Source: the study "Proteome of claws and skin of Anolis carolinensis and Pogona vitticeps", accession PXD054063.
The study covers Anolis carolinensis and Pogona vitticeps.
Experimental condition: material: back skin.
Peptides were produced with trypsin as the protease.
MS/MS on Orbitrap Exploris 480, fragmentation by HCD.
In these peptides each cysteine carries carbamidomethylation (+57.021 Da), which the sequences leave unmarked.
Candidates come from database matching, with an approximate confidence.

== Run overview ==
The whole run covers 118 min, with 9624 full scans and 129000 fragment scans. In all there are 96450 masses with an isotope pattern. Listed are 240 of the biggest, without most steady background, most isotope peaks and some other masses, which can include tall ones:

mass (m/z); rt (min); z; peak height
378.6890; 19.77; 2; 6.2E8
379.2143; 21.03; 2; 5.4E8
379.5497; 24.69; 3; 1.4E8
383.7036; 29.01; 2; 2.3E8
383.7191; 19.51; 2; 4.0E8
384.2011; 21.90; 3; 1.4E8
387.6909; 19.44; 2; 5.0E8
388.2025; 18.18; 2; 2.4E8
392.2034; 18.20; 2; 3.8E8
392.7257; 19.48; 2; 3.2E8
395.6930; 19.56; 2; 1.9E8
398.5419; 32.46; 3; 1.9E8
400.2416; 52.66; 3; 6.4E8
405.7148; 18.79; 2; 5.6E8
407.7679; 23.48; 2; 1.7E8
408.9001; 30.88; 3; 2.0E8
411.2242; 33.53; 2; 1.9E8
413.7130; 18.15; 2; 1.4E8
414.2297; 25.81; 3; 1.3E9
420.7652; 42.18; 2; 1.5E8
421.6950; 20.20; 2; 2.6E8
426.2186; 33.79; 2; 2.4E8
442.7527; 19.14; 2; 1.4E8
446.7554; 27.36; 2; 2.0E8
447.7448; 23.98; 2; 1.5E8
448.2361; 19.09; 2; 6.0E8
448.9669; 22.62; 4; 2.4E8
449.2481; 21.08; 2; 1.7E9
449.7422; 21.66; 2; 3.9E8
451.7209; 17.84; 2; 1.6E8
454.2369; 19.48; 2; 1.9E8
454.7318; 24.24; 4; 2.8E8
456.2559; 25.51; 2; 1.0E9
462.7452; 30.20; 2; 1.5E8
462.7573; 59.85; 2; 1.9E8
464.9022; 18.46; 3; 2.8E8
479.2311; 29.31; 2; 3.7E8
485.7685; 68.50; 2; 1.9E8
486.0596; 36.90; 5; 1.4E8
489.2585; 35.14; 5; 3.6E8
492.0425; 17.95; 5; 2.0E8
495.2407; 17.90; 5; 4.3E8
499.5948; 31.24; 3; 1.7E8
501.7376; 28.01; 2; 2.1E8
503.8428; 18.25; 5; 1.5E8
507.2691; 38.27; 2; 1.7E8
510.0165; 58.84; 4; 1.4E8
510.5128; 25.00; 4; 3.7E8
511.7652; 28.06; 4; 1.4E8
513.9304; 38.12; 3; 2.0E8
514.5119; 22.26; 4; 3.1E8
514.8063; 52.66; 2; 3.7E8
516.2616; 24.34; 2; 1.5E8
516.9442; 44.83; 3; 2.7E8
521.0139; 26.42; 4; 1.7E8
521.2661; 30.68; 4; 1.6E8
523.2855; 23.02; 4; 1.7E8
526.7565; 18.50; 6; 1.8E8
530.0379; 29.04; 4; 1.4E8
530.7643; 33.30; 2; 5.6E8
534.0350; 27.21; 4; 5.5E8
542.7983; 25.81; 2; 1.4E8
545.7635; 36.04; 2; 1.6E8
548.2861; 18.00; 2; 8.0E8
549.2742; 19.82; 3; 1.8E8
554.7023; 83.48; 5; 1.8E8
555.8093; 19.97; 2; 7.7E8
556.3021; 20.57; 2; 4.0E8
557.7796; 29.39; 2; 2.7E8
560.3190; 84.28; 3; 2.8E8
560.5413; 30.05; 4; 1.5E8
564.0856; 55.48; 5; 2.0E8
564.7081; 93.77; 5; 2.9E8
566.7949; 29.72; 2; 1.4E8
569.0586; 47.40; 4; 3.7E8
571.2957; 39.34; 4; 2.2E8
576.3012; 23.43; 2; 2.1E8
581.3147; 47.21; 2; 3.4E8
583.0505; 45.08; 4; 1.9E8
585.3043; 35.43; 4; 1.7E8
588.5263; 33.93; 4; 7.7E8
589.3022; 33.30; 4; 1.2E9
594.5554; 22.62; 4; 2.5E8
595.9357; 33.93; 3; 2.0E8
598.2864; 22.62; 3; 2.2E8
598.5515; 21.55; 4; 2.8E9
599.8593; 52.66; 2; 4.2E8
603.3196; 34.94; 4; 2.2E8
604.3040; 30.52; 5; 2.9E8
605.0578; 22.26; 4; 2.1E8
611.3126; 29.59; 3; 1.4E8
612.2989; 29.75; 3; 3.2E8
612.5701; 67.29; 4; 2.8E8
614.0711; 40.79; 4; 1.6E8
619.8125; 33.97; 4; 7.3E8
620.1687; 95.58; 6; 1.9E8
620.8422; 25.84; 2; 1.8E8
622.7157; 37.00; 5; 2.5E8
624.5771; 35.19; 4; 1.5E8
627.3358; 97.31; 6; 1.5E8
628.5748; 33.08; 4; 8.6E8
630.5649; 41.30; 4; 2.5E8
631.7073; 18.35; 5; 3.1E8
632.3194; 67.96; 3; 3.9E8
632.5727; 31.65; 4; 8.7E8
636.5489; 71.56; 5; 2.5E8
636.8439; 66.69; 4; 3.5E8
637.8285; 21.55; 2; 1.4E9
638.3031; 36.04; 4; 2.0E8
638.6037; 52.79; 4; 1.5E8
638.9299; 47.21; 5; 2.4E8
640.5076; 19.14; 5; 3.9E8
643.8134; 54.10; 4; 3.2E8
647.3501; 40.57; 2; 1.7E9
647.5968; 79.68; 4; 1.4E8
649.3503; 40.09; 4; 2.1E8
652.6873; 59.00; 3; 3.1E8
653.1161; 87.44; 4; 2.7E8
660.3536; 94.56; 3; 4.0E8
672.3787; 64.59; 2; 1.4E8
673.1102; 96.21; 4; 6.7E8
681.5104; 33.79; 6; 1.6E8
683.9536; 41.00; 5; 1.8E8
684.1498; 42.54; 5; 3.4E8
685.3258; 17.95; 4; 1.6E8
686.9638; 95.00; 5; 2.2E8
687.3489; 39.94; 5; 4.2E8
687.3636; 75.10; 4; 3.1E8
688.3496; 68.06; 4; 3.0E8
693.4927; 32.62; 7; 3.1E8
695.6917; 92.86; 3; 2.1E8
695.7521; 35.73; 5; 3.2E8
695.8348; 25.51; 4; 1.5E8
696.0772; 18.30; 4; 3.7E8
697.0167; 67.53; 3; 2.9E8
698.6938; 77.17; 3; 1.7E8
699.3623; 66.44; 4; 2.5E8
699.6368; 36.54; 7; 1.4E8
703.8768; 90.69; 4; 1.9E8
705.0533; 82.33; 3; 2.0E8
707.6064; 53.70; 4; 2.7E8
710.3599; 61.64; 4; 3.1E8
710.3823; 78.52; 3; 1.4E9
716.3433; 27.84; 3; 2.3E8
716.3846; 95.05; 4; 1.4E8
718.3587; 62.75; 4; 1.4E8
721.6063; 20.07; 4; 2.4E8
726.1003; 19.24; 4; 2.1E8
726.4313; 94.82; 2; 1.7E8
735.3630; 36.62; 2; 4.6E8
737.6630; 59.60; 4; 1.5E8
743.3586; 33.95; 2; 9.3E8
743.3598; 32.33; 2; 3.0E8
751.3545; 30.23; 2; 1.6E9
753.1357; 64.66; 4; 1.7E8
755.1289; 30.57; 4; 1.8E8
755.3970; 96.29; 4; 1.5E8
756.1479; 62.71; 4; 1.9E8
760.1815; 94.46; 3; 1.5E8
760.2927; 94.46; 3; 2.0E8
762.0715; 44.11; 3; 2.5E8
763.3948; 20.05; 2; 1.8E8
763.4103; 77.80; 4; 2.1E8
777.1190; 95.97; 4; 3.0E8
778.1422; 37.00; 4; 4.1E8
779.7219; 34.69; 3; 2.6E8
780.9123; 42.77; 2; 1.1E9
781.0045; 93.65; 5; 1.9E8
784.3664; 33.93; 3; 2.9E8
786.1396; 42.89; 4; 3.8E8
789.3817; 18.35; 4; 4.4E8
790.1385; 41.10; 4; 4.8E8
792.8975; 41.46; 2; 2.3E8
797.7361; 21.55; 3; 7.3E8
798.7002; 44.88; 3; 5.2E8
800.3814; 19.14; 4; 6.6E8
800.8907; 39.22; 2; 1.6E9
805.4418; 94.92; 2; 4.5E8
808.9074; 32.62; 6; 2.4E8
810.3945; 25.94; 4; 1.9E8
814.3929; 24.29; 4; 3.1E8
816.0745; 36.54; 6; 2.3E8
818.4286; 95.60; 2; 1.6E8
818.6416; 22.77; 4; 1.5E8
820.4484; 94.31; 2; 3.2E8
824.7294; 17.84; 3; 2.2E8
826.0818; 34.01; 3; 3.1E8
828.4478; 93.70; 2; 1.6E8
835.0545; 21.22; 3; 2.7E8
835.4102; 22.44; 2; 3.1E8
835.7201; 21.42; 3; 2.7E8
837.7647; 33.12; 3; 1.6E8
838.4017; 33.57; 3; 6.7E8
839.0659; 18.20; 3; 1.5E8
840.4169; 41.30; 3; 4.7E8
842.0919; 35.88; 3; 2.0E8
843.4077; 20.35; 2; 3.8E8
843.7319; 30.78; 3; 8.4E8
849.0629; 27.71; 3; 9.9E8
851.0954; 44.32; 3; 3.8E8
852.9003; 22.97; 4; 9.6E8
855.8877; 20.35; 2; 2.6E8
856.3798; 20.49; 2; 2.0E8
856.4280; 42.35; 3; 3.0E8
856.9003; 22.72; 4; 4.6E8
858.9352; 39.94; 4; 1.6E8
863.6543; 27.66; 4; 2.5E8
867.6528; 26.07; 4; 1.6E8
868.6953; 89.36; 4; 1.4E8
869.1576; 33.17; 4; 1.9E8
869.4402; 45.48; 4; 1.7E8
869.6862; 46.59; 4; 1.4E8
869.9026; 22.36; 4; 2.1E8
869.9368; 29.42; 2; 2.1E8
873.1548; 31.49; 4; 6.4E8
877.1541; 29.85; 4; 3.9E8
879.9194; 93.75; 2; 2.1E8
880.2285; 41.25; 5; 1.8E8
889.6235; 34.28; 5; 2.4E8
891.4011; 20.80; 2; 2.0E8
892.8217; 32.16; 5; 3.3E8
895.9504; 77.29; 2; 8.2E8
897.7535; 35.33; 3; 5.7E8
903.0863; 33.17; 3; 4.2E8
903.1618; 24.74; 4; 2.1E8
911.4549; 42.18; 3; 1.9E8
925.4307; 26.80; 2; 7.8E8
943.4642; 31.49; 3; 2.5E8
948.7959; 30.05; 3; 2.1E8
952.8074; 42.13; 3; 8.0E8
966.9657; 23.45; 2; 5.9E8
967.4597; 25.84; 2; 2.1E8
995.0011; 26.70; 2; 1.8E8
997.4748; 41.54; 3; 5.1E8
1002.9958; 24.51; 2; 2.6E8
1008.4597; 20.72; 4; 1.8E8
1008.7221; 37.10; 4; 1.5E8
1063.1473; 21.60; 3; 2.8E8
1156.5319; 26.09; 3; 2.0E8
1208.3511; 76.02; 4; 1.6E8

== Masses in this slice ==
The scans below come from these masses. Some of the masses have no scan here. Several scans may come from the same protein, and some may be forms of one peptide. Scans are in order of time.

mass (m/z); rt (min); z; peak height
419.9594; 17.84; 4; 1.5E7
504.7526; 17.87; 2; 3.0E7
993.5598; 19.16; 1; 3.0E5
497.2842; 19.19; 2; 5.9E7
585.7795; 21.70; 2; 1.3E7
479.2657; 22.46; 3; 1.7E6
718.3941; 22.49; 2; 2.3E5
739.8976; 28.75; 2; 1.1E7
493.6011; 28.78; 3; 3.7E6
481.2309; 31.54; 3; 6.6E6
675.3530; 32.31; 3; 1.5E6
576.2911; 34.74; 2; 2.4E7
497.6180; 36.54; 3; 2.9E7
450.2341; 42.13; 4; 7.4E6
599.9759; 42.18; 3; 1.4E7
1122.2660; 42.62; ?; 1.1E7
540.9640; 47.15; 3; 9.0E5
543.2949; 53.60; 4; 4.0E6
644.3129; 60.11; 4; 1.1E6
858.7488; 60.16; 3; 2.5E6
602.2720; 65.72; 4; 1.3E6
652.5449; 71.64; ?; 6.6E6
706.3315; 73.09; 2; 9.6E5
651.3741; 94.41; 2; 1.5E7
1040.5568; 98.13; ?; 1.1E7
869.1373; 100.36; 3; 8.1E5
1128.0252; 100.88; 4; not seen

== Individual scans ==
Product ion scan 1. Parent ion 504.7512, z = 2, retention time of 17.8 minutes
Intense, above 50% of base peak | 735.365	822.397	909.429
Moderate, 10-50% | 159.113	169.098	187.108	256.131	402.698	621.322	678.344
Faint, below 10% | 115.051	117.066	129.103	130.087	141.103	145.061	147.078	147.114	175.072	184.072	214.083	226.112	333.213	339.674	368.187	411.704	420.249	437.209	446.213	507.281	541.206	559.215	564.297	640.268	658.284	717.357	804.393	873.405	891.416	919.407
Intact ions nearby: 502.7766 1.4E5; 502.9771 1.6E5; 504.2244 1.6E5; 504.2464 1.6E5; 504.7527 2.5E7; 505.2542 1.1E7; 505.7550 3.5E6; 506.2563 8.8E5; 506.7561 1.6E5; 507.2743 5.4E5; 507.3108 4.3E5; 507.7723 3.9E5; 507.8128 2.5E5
Suggested sequence: VSSGGGGSSSVK 0.99
From: Keratin, type II cytoskeletal 6A-like (LOC110090296, A0A6J0VBD4) (or a close relative)
Peak assignments:
mz,ion
115.051,int. GG
117.066,int. SG-CO
129.103,y1-H2O
130.087,y1-NH3
145.061,int. SG
147.078,int. SS-CO
147.114,y1
159.113,a2
169.098,b2-H2O
175.072,int. SS
187.108,b2
256.131,b3-H2O
333.213,y3
339.674,y8^2+
368.187,y9^2+
402.698,y10-H2O^2+
411.704,y10^2+
420.249,y4
446.213,y11-H2O^2+
507.281,y5
564.297,y6
621.322,y7
658.284,b9-H2O
678.344,y8
717.357,y9-H2O
735.365,y9
804.393,y10-H2O
822.397,y10
891.416,y11-H2O
909.429,y11

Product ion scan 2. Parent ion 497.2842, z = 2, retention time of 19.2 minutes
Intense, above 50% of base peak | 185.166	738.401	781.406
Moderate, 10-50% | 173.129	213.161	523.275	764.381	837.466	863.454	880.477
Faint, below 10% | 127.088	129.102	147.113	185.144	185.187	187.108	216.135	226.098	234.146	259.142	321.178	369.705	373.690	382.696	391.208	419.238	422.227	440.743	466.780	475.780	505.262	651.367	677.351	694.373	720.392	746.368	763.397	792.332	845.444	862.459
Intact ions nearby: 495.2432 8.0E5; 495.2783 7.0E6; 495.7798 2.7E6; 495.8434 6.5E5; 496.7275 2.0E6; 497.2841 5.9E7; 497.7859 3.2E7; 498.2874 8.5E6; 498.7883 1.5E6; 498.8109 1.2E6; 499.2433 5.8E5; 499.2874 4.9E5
Suggested sequence: IVSK(+43.01)TTSSK 0.90
From: Keratin, type II cytoskeletal 6A-like (LOC110090296, A0A6J0VBD4) (or a close relative)
Peak assignments:
mz,ion
129.102,y1-H2O
147.113,y1
185.166,a2
187.108,int. VS
213.161,b2
216.135,y2-H2O
234.146,y2
259.142,int. SK(+43.01)
321.178,y3
382.696,y7-NH3^2+
391.208,y7^2+
422.227,y4
440.743,y8^2+
505.262,y5-H2O
523.275,y5
677.351,y6-NH3
694.373,y6
763.397,y7-H2O
764.381,y7-NH3
781.406,y7
862.459,y8-H2O
863.454,y8-NH3
880.477,y8

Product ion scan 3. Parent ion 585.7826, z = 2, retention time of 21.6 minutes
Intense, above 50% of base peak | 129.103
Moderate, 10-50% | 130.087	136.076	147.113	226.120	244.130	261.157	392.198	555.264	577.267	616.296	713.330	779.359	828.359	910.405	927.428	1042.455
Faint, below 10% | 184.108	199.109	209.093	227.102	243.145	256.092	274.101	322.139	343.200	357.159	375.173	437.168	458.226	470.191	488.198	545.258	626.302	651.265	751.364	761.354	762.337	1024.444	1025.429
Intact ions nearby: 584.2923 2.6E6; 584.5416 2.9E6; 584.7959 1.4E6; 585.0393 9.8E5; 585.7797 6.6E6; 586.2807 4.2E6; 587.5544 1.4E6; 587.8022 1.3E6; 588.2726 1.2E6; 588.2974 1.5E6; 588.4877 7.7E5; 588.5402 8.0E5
Suggested sequence: KDVDSAYMNK 0.99
From: Keratin, type II cytoskeletal 6A-like (LOC110090296, A0A6J0VBD4) (or a close relative)
Peak assignments:
mz,ion
129.103,y1-H2O
130.087,y1-NH3
136.076,imm(Y)
147.113,y1
226.120,b2-H2O
227.102,b2-NH3
243.145,y2-H2O
244.130,b2
261.157,y2
322.139,int. SAY
343.200,b3
375.173,y3-NH3
392.198,y3
437.168,int. DSAY
458.226,b4
545.258,b5
555.264,y4
577.267,precursor-NH3^2+
616.296,b6
626.302,y5
713.330,y6
751.364,a7
761.354,b7-H2O
762.337,b7-NH3
779.359,b7
828.359,y7
910.405,b8
927.428,y8
1024.444,b9
1025.429,y9-NH3
1042.455,y9

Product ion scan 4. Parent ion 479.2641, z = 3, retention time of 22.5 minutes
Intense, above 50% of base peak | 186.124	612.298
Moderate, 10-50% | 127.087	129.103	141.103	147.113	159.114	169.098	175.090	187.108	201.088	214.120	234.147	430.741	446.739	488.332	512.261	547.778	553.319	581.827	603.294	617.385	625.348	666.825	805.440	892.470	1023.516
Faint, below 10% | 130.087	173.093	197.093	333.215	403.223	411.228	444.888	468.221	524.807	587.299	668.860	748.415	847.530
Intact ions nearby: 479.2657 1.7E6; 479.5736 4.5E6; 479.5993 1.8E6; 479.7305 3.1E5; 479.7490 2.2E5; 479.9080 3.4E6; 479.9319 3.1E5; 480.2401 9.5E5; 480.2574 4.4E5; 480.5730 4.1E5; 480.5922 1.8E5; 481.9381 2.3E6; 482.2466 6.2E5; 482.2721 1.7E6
Against scan 1, the neutral mass is about 427.28 Da heavier. The peaks in common include that scan's b2 and y1. Moved by the same mass, divided by the ion's charge: that scan's y4 to 847.530 (y8 here), y8^2+ to 553.319 (y12^2+ here), y9^2+ to 581.827 (y13^2+ here), y10^2+ to 625.348 (y14^2+ here).
Suggested sequence: VSSGGGGSSSVKIVSK 0.99
From: Keratin, type II cytoskeletal 6A-like (LOC110090296, A0A6J0VBD4) (or a close relative)
Peak assignments:
mz,ion
129.103,y1-H2O
130.087,y1-NH3
147.113,y1
159.114,a2
169.098,b2-H2O
187.108,b2
234.147,y2
333.215,y3
524.807,y11^2+
553.319,y12^2+
581.827,y13^2+
625.348,y14^2+
668.860,y15^2+
847.530,y8
Likely co-fragmented peptide: NVEAMSGMEGRKK (3+), giving b2 214.120, y4 488.332, y6 748.415, y7 805.440, y8 892.470, y9 1023.516

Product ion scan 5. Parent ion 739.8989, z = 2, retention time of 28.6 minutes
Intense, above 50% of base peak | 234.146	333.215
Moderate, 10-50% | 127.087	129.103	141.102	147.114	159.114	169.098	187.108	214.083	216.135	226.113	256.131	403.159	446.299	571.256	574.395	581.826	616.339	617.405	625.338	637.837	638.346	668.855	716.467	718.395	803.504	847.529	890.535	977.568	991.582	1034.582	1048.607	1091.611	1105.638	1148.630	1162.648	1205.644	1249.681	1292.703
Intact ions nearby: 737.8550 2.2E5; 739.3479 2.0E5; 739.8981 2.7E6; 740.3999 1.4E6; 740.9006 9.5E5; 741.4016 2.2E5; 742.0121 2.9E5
Against scan 4, the neutral mass is about 43.01 Da heavier. Recurring here: that scan's b2, y1, y2 and y3. Moved by the same mass: scan 4's y8 to 890.535.
Suggested sequence: VSSGGGGSSSVK(+43.01)IVSK 0.90
From: Keratin, type II cytoskeletal 6A-like (LOC110090296, A0A6J0VBD4) (or a close relative)
Peak assignments:
mz,ion
129.103,y1-H2O
147.114,y1
159.114,a2
169.098,b2-H2O
187.108,b2
216.135,y2-H2O
234.146,y2
256.131,b3-H2O
333.215,y3
446.299,y4
571.256,b8-H2O
617.405,y5
637.837,y14-H2O^2+
716.467,y6
803.504,y7
890.535,y8
977.568,y9
1034.582,y10
1091.611,y11
1148.630,y12
1205.644,y13

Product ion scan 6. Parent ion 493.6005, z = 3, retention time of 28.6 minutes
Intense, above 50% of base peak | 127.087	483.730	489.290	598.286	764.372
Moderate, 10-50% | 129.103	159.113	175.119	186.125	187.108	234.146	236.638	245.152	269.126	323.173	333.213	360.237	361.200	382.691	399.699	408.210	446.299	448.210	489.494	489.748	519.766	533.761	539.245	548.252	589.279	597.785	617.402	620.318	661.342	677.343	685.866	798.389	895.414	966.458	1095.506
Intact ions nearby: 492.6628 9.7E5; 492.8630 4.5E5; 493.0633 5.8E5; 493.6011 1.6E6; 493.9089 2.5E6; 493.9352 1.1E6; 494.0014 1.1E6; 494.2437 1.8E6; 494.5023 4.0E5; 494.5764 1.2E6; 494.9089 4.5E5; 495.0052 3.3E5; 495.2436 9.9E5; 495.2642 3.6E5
Suggested sequence: VSSGGGGSSSVK(+43.01)IVSK 0.40
From: Keratin, type II cytoskeletal 6A-like (LOC110090296, A0A6J0VBD4) (or a close relative), if the peptide is right
Peak assignments:
mz,ion
129.103,y1-H2O
159.113,a2
187.108,b2
234.146,y2
333.213,y3
446.299,y4
489.290,y9^2+
617.402,y5

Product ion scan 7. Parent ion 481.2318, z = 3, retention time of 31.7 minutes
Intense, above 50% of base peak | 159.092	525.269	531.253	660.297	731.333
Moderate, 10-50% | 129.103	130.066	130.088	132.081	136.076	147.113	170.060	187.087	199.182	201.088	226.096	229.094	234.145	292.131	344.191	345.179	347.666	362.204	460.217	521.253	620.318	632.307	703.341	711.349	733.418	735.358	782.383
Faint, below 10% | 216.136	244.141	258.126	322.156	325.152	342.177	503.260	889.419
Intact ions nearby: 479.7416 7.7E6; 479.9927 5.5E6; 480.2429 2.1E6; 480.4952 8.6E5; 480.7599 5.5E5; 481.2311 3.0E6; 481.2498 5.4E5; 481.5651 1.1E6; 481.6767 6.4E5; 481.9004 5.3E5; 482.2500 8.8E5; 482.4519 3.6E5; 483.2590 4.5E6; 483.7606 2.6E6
Suggested sequence: SRSEAEAWYQSK 0.99
From: Keratin, type II cytoskeletal 6A-like (LOC110090296, A0A6J0VBD4) (or a close relative)
Peak assignments:
mz,ion
129.103,y1-H2O
130.088,y1-NH3
136.076,imm(Y)
147.113,y1
159.092,imm(W)
201.088,int. EA
216.136,y2-H2O
234.145,y2
244.141,b2
258.126,int. AW
292.131,int. YQ
344.191,y3-H2O
345.179,y3-NH3
347.666,y5-NH3^2+
362.204,y3
460.217,b4
503.260,a5
525.269,y4
531.253,b5
660.297,b6
703.341,a7
711.349,y5
731.333,b7
782.383,y6

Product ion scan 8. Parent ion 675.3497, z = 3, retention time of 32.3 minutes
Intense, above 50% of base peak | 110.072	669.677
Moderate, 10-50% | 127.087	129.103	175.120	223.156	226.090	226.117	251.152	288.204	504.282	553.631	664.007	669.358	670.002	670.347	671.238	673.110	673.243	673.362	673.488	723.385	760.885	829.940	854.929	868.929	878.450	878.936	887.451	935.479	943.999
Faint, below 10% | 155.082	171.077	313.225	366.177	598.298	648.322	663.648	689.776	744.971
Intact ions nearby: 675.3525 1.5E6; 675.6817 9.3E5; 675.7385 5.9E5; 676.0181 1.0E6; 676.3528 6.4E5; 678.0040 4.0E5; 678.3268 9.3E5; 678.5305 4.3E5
Suggested sequence: HLDNVTNERGRLDSELR 0.90
From: Keratin, type II cytoskeletal 6A-like (LOC110090296, A0A6J0VBD4) (or a close relative)
Peak assignments:
mz,ion
110.072,imm(H)
175.120,y1
223.156,a2
251.152,b2
288.204,y2
366.177,b3
504.282,y4
553.631,y14^3+
669.358,precursor-H2O^3+
669.677,precursor-NH3^3+
723.385,y12^2+
760.885,b13^2+
829.940,y14^2+
868.929,b15^2+
878.450,y15-H2O^2+
878.936,y15-NH3^2+
887.451,y15^2+
935.479,y16-NH3^2+
943.999,y16^2+

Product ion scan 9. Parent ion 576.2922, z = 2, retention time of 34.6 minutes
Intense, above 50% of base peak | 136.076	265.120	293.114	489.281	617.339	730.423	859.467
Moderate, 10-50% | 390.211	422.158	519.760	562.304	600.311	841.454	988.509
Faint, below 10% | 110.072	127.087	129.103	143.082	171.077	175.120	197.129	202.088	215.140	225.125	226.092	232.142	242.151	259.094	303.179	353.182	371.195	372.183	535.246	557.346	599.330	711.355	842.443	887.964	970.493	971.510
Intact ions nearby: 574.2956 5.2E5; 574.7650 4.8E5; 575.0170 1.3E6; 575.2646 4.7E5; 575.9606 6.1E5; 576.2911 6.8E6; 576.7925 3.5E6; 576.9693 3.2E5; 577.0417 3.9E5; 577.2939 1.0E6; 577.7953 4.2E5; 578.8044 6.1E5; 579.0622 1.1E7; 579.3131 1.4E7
Suggested sequence: YEELQVSAGR 0.99
From: Keratin, type II cytoskeletal 6A-like (LOC110090296, A0A6J0VBD4) (or a close relative)
Peak assignments:
mz,ion
136.076,imm(Y)
175.120,y1
232.142,y2
242.151,int. LQ
259.094,int. EE
265.120,a2
293.114,b2
303.179,y3
353.182,int. ELQ-H2O
371.195,int. ELQ
390.211,y4
422.158,b3
489.281,y5
535.246,b4
599.330,y6-H2O
600.311,y6-NH3
617.339,y6
730.423,y7
841.454,y8-H2O
842.443,y8-NH3
859.467,y8
970.493,y9-H2O
988.509,y9

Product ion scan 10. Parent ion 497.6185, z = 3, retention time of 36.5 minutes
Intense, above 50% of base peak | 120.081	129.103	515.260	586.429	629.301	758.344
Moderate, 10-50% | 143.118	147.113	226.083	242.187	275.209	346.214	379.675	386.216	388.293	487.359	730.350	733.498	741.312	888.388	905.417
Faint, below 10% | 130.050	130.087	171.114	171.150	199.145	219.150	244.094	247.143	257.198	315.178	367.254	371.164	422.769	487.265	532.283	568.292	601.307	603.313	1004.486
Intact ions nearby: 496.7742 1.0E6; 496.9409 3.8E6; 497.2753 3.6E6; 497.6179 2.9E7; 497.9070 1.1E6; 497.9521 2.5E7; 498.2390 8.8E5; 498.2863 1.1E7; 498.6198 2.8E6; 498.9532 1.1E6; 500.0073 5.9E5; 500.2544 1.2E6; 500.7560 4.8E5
Suggested sequence: RTGAENEFVVLKK 0.99
From: Keratin, type II cytoskeletal 6A-like (LOC110090296, A0A6J0VBD4) (or a close relative)
Peak assignments:
mz,ion
120.081,imm(F)
129.103,y1-H2O
130.087,y1-NH3
147.113,y1
171.150,int. VV-CO
199.145,int. VV
219.150,int. FV-CO
226.083,int. EN-H2O
242.187,int. LK
244.094,int. EN
247.143,int. FV
257.198,y2-H2O
275.209,y2
315.178,b3
346.214,int. FVV
367.254,y6^2+
371.164,b7-NH3^2+
379.675,b7^2+
386.216,b4
388.293,y3
422.769,y7-H2O^2+
487.265,a5
487.359,y4
515.260,b5
586.429,y5
601.307,a6
629.301,b6
730.350,a7
733.498,y6
741.312,b7-NH3
758.344,b7
888.388,b8-NH3
905.417,b8
1004.486,b9

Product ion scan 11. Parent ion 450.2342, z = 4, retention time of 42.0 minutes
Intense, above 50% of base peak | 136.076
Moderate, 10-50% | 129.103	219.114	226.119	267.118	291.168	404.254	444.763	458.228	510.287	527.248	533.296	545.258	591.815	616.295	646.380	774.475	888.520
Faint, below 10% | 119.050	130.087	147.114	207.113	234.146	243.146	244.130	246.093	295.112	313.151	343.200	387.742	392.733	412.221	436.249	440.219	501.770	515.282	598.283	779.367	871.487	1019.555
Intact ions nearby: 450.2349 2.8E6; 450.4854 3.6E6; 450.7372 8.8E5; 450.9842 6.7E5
Relative to scan 3, the neutral mass is about 627.36 Da heavier. Shared peaks include that scan's b2, b3, b4, b5, b6, b7 and y1. Shifted by that mass: scan 3's y2 to 888.520 (y8 here), y3 to 1019.555 (y9 here).
Suggested sequence: KDVDSAYMNKIELGSK 0.99
From: Keratin, type II cytoskeletal 6A-like (LOC110090296, A0A6J0VBD4) (or a close relative)
Peak assignments:
mz,ion
129.103,y1-H2O
130.087,y1-NH3
136.076,imm(Y)
147.114,y1
226.119,b2-H2O
234.146,y2
243.146,int. NK
244.130,b2
246.093,int. MN
267.118,int. YM-CO
291.168,y3
295.112,int. YM
343.200,b3
387.742,y7^2+
404.254,y4
436.249,y8-NH3^2+
440.219,b4-H2O
444.763,y8^2+
458.228,b4
501.770,y9-NH3^2+
510.287,y9^2+
515.282,y5-H2O
527.248,b5-H2O
533.296,y5
545.258,b5
591.815,y10^2+
598.283,b6-H2O
616.295,b6
646.380,y6
774.475,y7
779.367,b7
871.487,y8-NH3
888.520,y8
1019.555,y9

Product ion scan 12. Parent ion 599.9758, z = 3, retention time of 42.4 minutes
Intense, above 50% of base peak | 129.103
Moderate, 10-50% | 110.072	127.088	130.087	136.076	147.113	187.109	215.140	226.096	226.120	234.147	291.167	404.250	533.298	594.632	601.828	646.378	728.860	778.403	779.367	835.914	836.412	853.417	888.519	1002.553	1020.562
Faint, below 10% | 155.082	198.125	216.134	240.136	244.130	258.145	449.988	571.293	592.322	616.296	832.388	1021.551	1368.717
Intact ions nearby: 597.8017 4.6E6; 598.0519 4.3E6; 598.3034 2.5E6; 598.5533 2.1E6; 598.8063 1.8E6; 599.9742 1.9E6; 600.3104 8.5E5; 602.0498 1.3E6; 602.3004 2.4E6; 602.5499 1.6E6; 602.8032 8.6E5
The same neutral mass as scan 11, at another charge and at about the same time. Shared peaks include scan 11's b7, y1, y2, y3, y4, y5, y6 and y8.
Suggested sequence: KDVDSAYMNKIELGSK 0.99
From: Keratin, type II cytoskeletal 6A-like (LOC110090296, A0A6J0VBD4) (or a close relative)
Peak assignments:
mz,ion
129.103,y1-H2O
130.087,y1-NH3
136.076,imm(Y)
147.113,y1
216.134,a2
226.120,b2-H2O
234.147,y2
244.130,b2
258.145,y5-H2O^2+
291.167,y3
404.250,y4
533.298,y5
616.296,b6
646.378,y6
779.367,b7
888.519,y8

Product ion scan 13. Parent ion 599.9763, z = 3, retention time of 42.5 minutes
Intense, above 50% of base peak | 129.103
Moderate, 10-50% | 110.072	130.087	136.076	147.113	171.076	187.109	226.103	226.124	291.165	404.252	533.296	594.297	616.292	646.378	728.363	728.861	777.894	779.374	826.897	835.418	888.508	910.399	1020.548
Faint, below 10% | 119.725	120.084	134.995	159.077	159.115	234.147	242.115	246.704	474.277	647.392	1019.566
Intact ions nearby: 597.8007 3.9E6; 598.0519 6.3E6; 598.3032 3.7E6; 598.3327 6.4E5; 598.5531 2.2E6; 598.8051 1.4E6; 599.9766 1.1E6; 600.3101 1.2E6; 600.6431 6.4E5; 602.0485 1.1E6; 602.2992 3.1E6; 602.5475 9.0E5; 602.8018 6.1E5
Same neutral mass as scan 11, at another charge and at about the same time. Recurring here: that scan's y1, y2, y3, y4, y5, y6, y8 and y9.
Suggested sequence: KDVDSAYMNKIELGSK 0.99
From: Keratin, type II cytoskeletal 6A-like (LOC110090296, A0A6J0VBD4) (or a close relative)
Peak assignments:
mz,ion
129.103,y1-H2O
130.087,y1-NH3
136.076,imm(Y)
147.113,y1
159.077,int. SA
234.147,y2
291.165,y3
404.252,y4
533.296,y5
594.297,precursor-NH3^3+
616.292,b6
646.378,y6
728.363,y13^2+
728.861,y13^2+ isotope
777.894,y14^2+
826.897,y15-NH3^2+
835.418,y15^2+
888.508,y8
910.399,b8
1019.566,y9

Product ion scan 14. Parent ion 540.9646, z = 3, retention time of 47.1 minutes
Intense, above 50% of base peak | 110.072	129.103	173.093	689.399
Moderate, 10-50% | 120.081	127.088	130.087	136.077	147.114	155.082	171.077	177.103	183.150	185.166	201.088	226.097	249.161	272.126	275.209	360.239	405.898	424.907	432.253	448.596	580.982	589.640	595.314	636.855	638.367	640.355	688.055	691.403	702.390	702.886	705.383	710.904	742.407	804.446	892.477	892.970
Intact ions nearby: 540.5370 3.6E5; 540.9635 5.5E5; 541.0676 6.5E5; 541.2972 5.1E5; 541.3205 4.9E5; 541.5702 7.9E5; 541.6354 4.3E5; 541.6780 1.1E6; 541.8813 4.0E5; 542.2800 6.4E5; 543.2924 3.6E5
Suggested sequence: unidentified

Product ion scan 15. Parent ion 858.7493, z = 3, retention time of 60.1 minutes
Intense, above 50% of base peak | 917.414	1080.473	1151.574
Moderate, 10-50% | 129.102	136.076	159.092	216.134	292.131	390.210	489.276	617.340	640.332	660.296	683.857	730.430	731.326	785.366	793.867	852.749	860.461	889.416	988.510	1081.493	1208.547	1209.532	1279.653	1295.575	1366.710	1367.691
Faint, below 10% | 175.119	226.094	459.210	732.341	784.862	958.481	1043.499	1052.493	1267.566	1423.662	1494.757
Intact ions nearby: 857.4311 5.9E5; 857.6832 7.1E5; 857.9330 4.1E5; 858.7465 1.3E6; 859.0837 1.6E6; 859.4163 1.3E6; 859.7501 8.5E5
Against scan 7, this peptide measures about 1132.55 Da heavier. Shared peaks include that scan's b6 and b7. Shifted by that mass: that scan's y1 to 1279.653 (y11 here), y2 to 1366.710 (y12 here), y3 to 1494.757 (y13 here).
Suggested sequence: SRSEAEAWYQSKYEELQVSAGR 0.99
From: Keratin, type II cytoskeletal 6A-like (LOC110090296, A0A6J0VBD4) (or a close relative)
Peak assignments:
mz,ion
136.076,imm(Y)
159.092,imm(W)
175.119,y1
216.134,int. SK
292.131,int. YQ
390.210,y4
459.210,b8^2+
489.276,y5
617.340,y6
640.332,y11^2+
660.296,b6
683.857,y12^2+
730.430,y7
731.326,b7
784.862,b13-H2O^2+
785.366,b13-NH3^2+
793.867,b13^2+
852.749,precursor-H2O^3+
889.416,a8
917.414,b8
988.510,y9
1043.499,b17^2+
1080.473,b9
1151.574,y10
1208.547,b10
1267.566,a11
1279.653,y11
1295.575,b11
1366.710,y12
1423.662,b12
1494.757,y13

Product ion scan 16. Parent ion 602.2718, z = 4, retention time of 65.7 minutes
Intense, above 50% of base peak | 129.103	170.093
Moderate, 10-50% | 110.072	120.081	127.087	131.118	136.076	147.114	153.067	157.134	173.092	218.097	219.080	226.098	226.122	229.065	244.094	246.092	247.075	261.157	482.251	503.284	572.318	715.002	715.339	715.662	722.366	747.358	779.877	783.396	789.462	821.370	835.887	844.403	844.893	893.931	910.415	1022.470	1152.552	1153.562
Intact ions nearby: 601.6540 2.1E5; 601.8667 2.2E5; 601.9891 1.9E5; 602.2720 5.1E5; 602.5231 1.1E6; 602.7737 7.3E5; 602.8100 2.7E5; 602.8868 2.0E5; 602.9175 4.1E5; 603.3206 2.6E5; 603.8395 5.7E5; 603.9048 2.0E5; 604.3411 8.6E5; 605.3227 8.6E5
Suggested sequence: NMQDMVEDYKNKYEDEINK 0.99
From: Keratin, type II cytoskeletal 6A-like (LOC110090296, A0A6J0VBD4) (or a close relative)
Peak assignments:
mz,ion
129.103,y1-H2O
136.076,imm(Y)
147.114,y1
218.097,a2
229.065,b2-NH3
246.092,b2
261.157,y2
503.284,y4
722.366,y11^2+
747.358,y6
779.877,y12^2+
821.370,b13-H2O^2+
835.887,y13-NH3^2+
844.403,y13^2+
893.931,y14^2+
910.415,y7
1152.552,y9
1153.562,y9 isotope

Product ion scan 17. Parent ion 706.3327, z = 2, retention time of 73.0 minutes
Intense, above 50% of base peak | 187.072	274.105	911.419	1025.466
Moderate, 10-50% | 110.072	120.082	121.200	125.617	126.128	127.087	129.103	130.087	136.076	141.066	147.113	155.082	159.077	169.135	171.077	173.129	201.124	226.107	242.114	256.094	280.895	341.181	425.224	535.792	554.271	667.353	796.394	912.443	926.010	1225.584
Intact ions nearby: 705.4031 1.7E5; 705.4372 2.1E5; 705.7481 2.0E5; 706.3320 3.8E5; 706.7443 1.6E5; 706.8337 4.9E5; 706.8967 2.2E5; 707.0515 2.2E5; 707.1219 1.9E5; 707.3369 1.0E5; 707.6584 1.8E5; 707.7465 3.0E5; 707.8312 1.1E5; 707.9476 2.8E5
Suggested sequence: ADSLNDELEFMK 0.90
From: Keratin, type II cytoskeletal 6A-like (LOC110090296, A0A6J0VBD4) (or a close relative)
Peak assignments:
mz,ion
120.082,imm(F)
129.103,y1-H2O
130.087,y1-NH3
147.113,y1
159.077,a2
173.129,int. SL-CO
187.072,b2
201.124,int. SL
256.094,b3-H2O
274.105,b3
425.224,y3
554.271,y4
667.353,y5
796.394,y6
911.419,y7
1025.466,y8
1225.584,y10

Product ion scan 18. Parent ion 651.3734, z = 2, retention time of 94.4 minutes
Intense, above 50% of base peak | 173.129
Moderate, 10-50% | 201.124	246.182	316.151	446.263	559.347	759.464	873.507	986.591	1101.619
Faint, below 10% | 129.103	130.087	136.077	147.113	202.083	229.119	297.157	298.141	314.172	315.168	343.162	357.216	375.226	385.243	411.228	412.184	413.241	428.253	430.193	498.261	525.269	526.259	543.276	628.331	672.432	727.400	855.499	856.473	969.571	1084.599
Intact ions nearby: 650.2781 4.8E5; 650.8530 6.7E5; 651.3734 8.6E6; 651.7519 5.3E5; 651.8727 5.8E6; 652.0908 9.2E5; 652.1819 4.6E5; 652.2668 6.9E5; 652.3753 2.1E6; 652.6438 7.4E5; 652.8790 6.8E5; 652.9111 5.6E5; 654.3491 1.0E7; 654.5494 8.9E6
Suggested sequence: SLDLNSIIAEVK 0.99
From: Keratin, type II cytoskeletal 6A-like (LOC110090296, A0A6J0VBD4) (or a close relative)
Peak assignments:
mz,ion
129.103,y1-H2O
130.087,y1-NH3
147.113,y1
173.129,a2
201.124,b2
202.083,int. NS
229.119,int. LD
246.182,y2
297.157,int. LNS-H2O
298.141,b3-H2O
314.172,int. IAE
315.168,int. LNS
316.151,b3
343.162,int. DLN
357.216,y3-H2O
375.226,y3
411.228,b4-H2O
413.241,int. IAEV
428.253,y4-H2O
430.193,int. DLNS
446.263,y4
525.269,b5-H2O
543.276,b5
559.347,y5
672.432,y6
759.464,y7
855.499,y8-H2O
856.473,b8
873.507,y8
969.571,y9-NH3
986.591,y9
1084.599,y10-NH3
1101.619,y10

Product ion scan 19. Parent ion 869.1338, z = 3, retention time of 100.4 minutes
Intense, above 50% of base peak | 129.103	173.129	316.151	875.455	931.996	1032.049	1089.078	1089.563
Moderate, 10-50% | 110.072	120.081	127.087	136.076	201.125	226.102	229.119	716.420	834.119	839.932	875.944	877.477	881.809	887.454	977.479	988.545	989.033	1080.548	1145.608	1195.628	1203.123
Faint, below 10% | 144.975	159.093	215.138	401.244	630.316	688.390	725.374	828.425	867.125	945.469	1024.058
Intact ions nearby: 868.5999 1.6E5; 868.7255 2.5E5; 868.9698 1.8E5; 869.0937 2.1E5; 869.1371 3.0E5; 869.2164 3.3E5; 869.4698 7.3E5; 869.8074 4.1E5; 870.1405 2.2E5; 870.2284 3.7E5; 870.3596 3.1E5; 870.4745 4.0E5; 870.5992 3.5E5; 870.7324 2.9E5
Suggested sequence: SLDLNSIIAEVKAQYEDIANRSR 0.90
From: Keratin, type II cytoskeletal 6A-like (LOC110090296, A0A6J0VBD4) (or a close relative)
Peak assignments:
mz,ion
136.076,imm(Y)
173.129,a2
201.125,b2
229.119,int. LD
316.151,b3
630.316,b6
716.420,y6
725.374,b7-H2O
839.932,y14^2+
875.455,y15^2+
931.996,y16^2+
945.469,b17^2+
988.545,y17^2+
1032.049,y18^2+
1080.548,y19-NH3^2+
1089.078,y19^2+
1145.608,y20^2+
1203.123,y21^2+

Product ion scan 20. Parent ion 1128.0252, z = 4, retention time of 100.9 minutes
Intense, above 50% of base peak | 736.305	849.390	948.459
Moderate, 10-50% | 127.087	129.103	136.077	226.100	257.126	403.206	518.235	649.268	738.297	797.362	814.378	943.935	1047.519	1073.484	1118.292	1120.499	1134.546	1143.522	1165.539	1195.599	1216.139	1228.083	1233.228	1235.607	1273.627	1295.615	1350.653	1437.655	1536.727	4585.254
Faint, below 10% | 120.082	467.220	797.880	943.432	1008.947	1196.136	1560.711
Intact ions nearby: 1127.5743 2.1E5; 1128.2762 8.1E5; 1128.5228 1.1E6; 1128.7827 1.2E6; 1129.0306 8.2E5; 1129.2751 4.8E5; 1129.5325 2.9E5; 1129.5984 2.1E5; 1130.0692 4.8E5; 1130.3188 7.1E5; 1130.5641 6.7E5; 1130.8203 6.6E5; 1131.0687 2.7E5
Suggested sequence: ADSLNDELEFM(+15.99)KALYEMELAQMQQQVSDTSVVLSMDNNR 0.80; else ADSLNDELEFMKALYEM(+15.99)ELAQMQQQVSDTSVVLSMDNNR 0.10
These differ only in where the modification sits.
From: Keratin, type II cytoskeletal 6A-like (LOC110090296, A0A6J0VBD4) (or a close relative)
Peak assignments, taking the likeliest candidate:
mz,ion
120.082,imm(F)
136.077,imm(Y)
257.126,int. QQ
403.206,y3
518.235,y4
649.268,y5
736.305,y6
797.362,b14^2+
849.390,y7
943.432,b16^2+
943.935,b16^2+ isotope
948.459,y8
1008.947,b17^2+
1047.519,y9
1073.484,b18^2+
1134.546,y10
1165.539,b20^2+
1235.607,y11
1350.653,y12
1437.655,y13
1536.727,y14

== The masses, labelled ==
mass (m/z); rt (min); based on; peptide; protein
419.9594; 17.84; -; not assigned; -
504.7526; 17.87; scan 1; VSSGGGGSSSVK; Keratin, type II cytoskeletal 6A-like (A0A6J0VBD4) (or a close relative)
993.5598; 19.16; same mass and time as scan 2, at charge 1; IVSK(+43.01)TTSSK; Keratin, type II cytoskeletal 6A-like (A0A6J0VBD4) (or a close relative)
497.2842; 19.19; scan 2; IVSK(+43.01)TTSSK; Keratin, type II cytoskeletal 6A-like (A0A6J0VBD4) (or a close relative)
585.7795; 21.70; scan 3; KDVDSAYMNK; Keratin, type II cytoskeletal 6A-like (A0A6J0VBD4) (or a close relative)
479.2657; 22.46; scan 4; VSSGGGGSSSVKIVSK; Keratin, type II cytoskeletal 6A-like (A0A6J0VBD4) (or a close relative)
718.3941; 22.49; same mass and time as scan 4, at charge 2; VSSGGGGSSSVKIVSK; Keratin, type II cytoskeletal 6A-like (A0A6J0VBD4) (or a close relative)
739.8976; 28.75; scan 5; VSSGGGGSSSVK(+43.01)IVSK; Keratin, type II cytoskeletal 6A-like (A0A6J0VBD4) (or a close relative)
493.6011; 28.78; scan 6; VSSGGGGSSSVK(+43.01)IVSK (only a guess); Keratin, type II cytoskeletal 6A-like (A0A6J0VBD4) (or a close relative), if the peptide is right
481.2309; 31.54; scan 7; SRSEAEAWYQSK; Keratin, type II cytoskeletal 6A-like (A0A6J0VBD4) (or a close relative)
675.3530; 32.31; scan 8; HLDNVTNERGRLDSELR; Keratin, type II cytoskeletal 6A-like (A0A6J0VBD4) (or a close relative)
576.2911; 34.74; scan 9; YEELQVSAGR; Keratin, type II cytoskeletal 6A-like (A0A6J0VBD4) (or a close relative)
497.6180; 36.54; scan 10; RTGAENEFVVLKK; Keratin, type II cytoskeletal 6A-like (A0A6J0VBD4) (or a close relative)
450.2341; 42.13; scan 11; KDVDSAYMNKIELGSK; Keratin, type II cytoskeletal 6A-like (A0A6J0VBD4) (or a close relative)
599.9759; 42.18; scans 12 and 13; KDVDSAYMNKIELGSK; Keratin, type II cytoskeletal 6A-like (A0A6J0VBD4) (or a close relative)
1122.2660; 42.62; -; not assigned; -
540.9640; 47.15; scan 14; not assigned; -
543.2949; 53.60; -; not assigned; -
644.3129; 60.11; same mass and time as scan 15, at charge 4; SRSEAEAWYQSKYEELQVSAGR; Keratin, type II cytoskeletal 6A-like (A0A6J0VBD4) (or a close relative)
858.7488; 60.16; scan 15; SRSEAEAWYQSKYEELQVSAGR; Keratin, type II cytoskeletal 6A-like (A0A6J0VBD4) (or a close relative)
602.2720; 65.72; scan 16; NMQDMVEDYKNKYEDEINK; Keratin, type II cytoskeletal 6A-like (A0A6J0VBD4) (or a close relative)
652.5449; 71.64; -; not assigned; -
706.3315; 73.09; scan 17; ADSLNDELEFMK; Keratin, type II cytoskeletal 6A-like (A0A6J0VBD4) (or a close relative)
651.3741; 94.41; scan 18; SLDLNSIIAEVK; Keratin, type II cytoskeletal 6A-like (A0A6J0VBD4) (or a close relative)
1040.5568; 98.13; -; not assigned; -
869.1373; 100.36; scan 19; SLDLNSIIAEVKAQYEDIANRSR; Keratin, type II cytoskeletal 6A-like (A0A6J0VBD4) (or a close relative)
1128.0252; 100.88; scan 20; ADSLNDELEFM(+15.99)KALYEMELAQMQQQVSDTSVVLSMDNNR (site uncertain); Keratin, type II cytoskeletal 6A-like (A0A6J0VBD4) (or a close relative)

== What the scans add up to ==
- Scans 1, 2, 3, 4, 5, 7, 8, 9, 10, 11, 12, 13, 15, 16, 17, 18, 19 and 20: 15 peptides of Keratin, type II cytoskeletal 6A-like (LOC110090296, A0A6J0VBD4). These scans cover residues 239-384 and 583-603 of its 607 residues. Scan 6 may belong here too.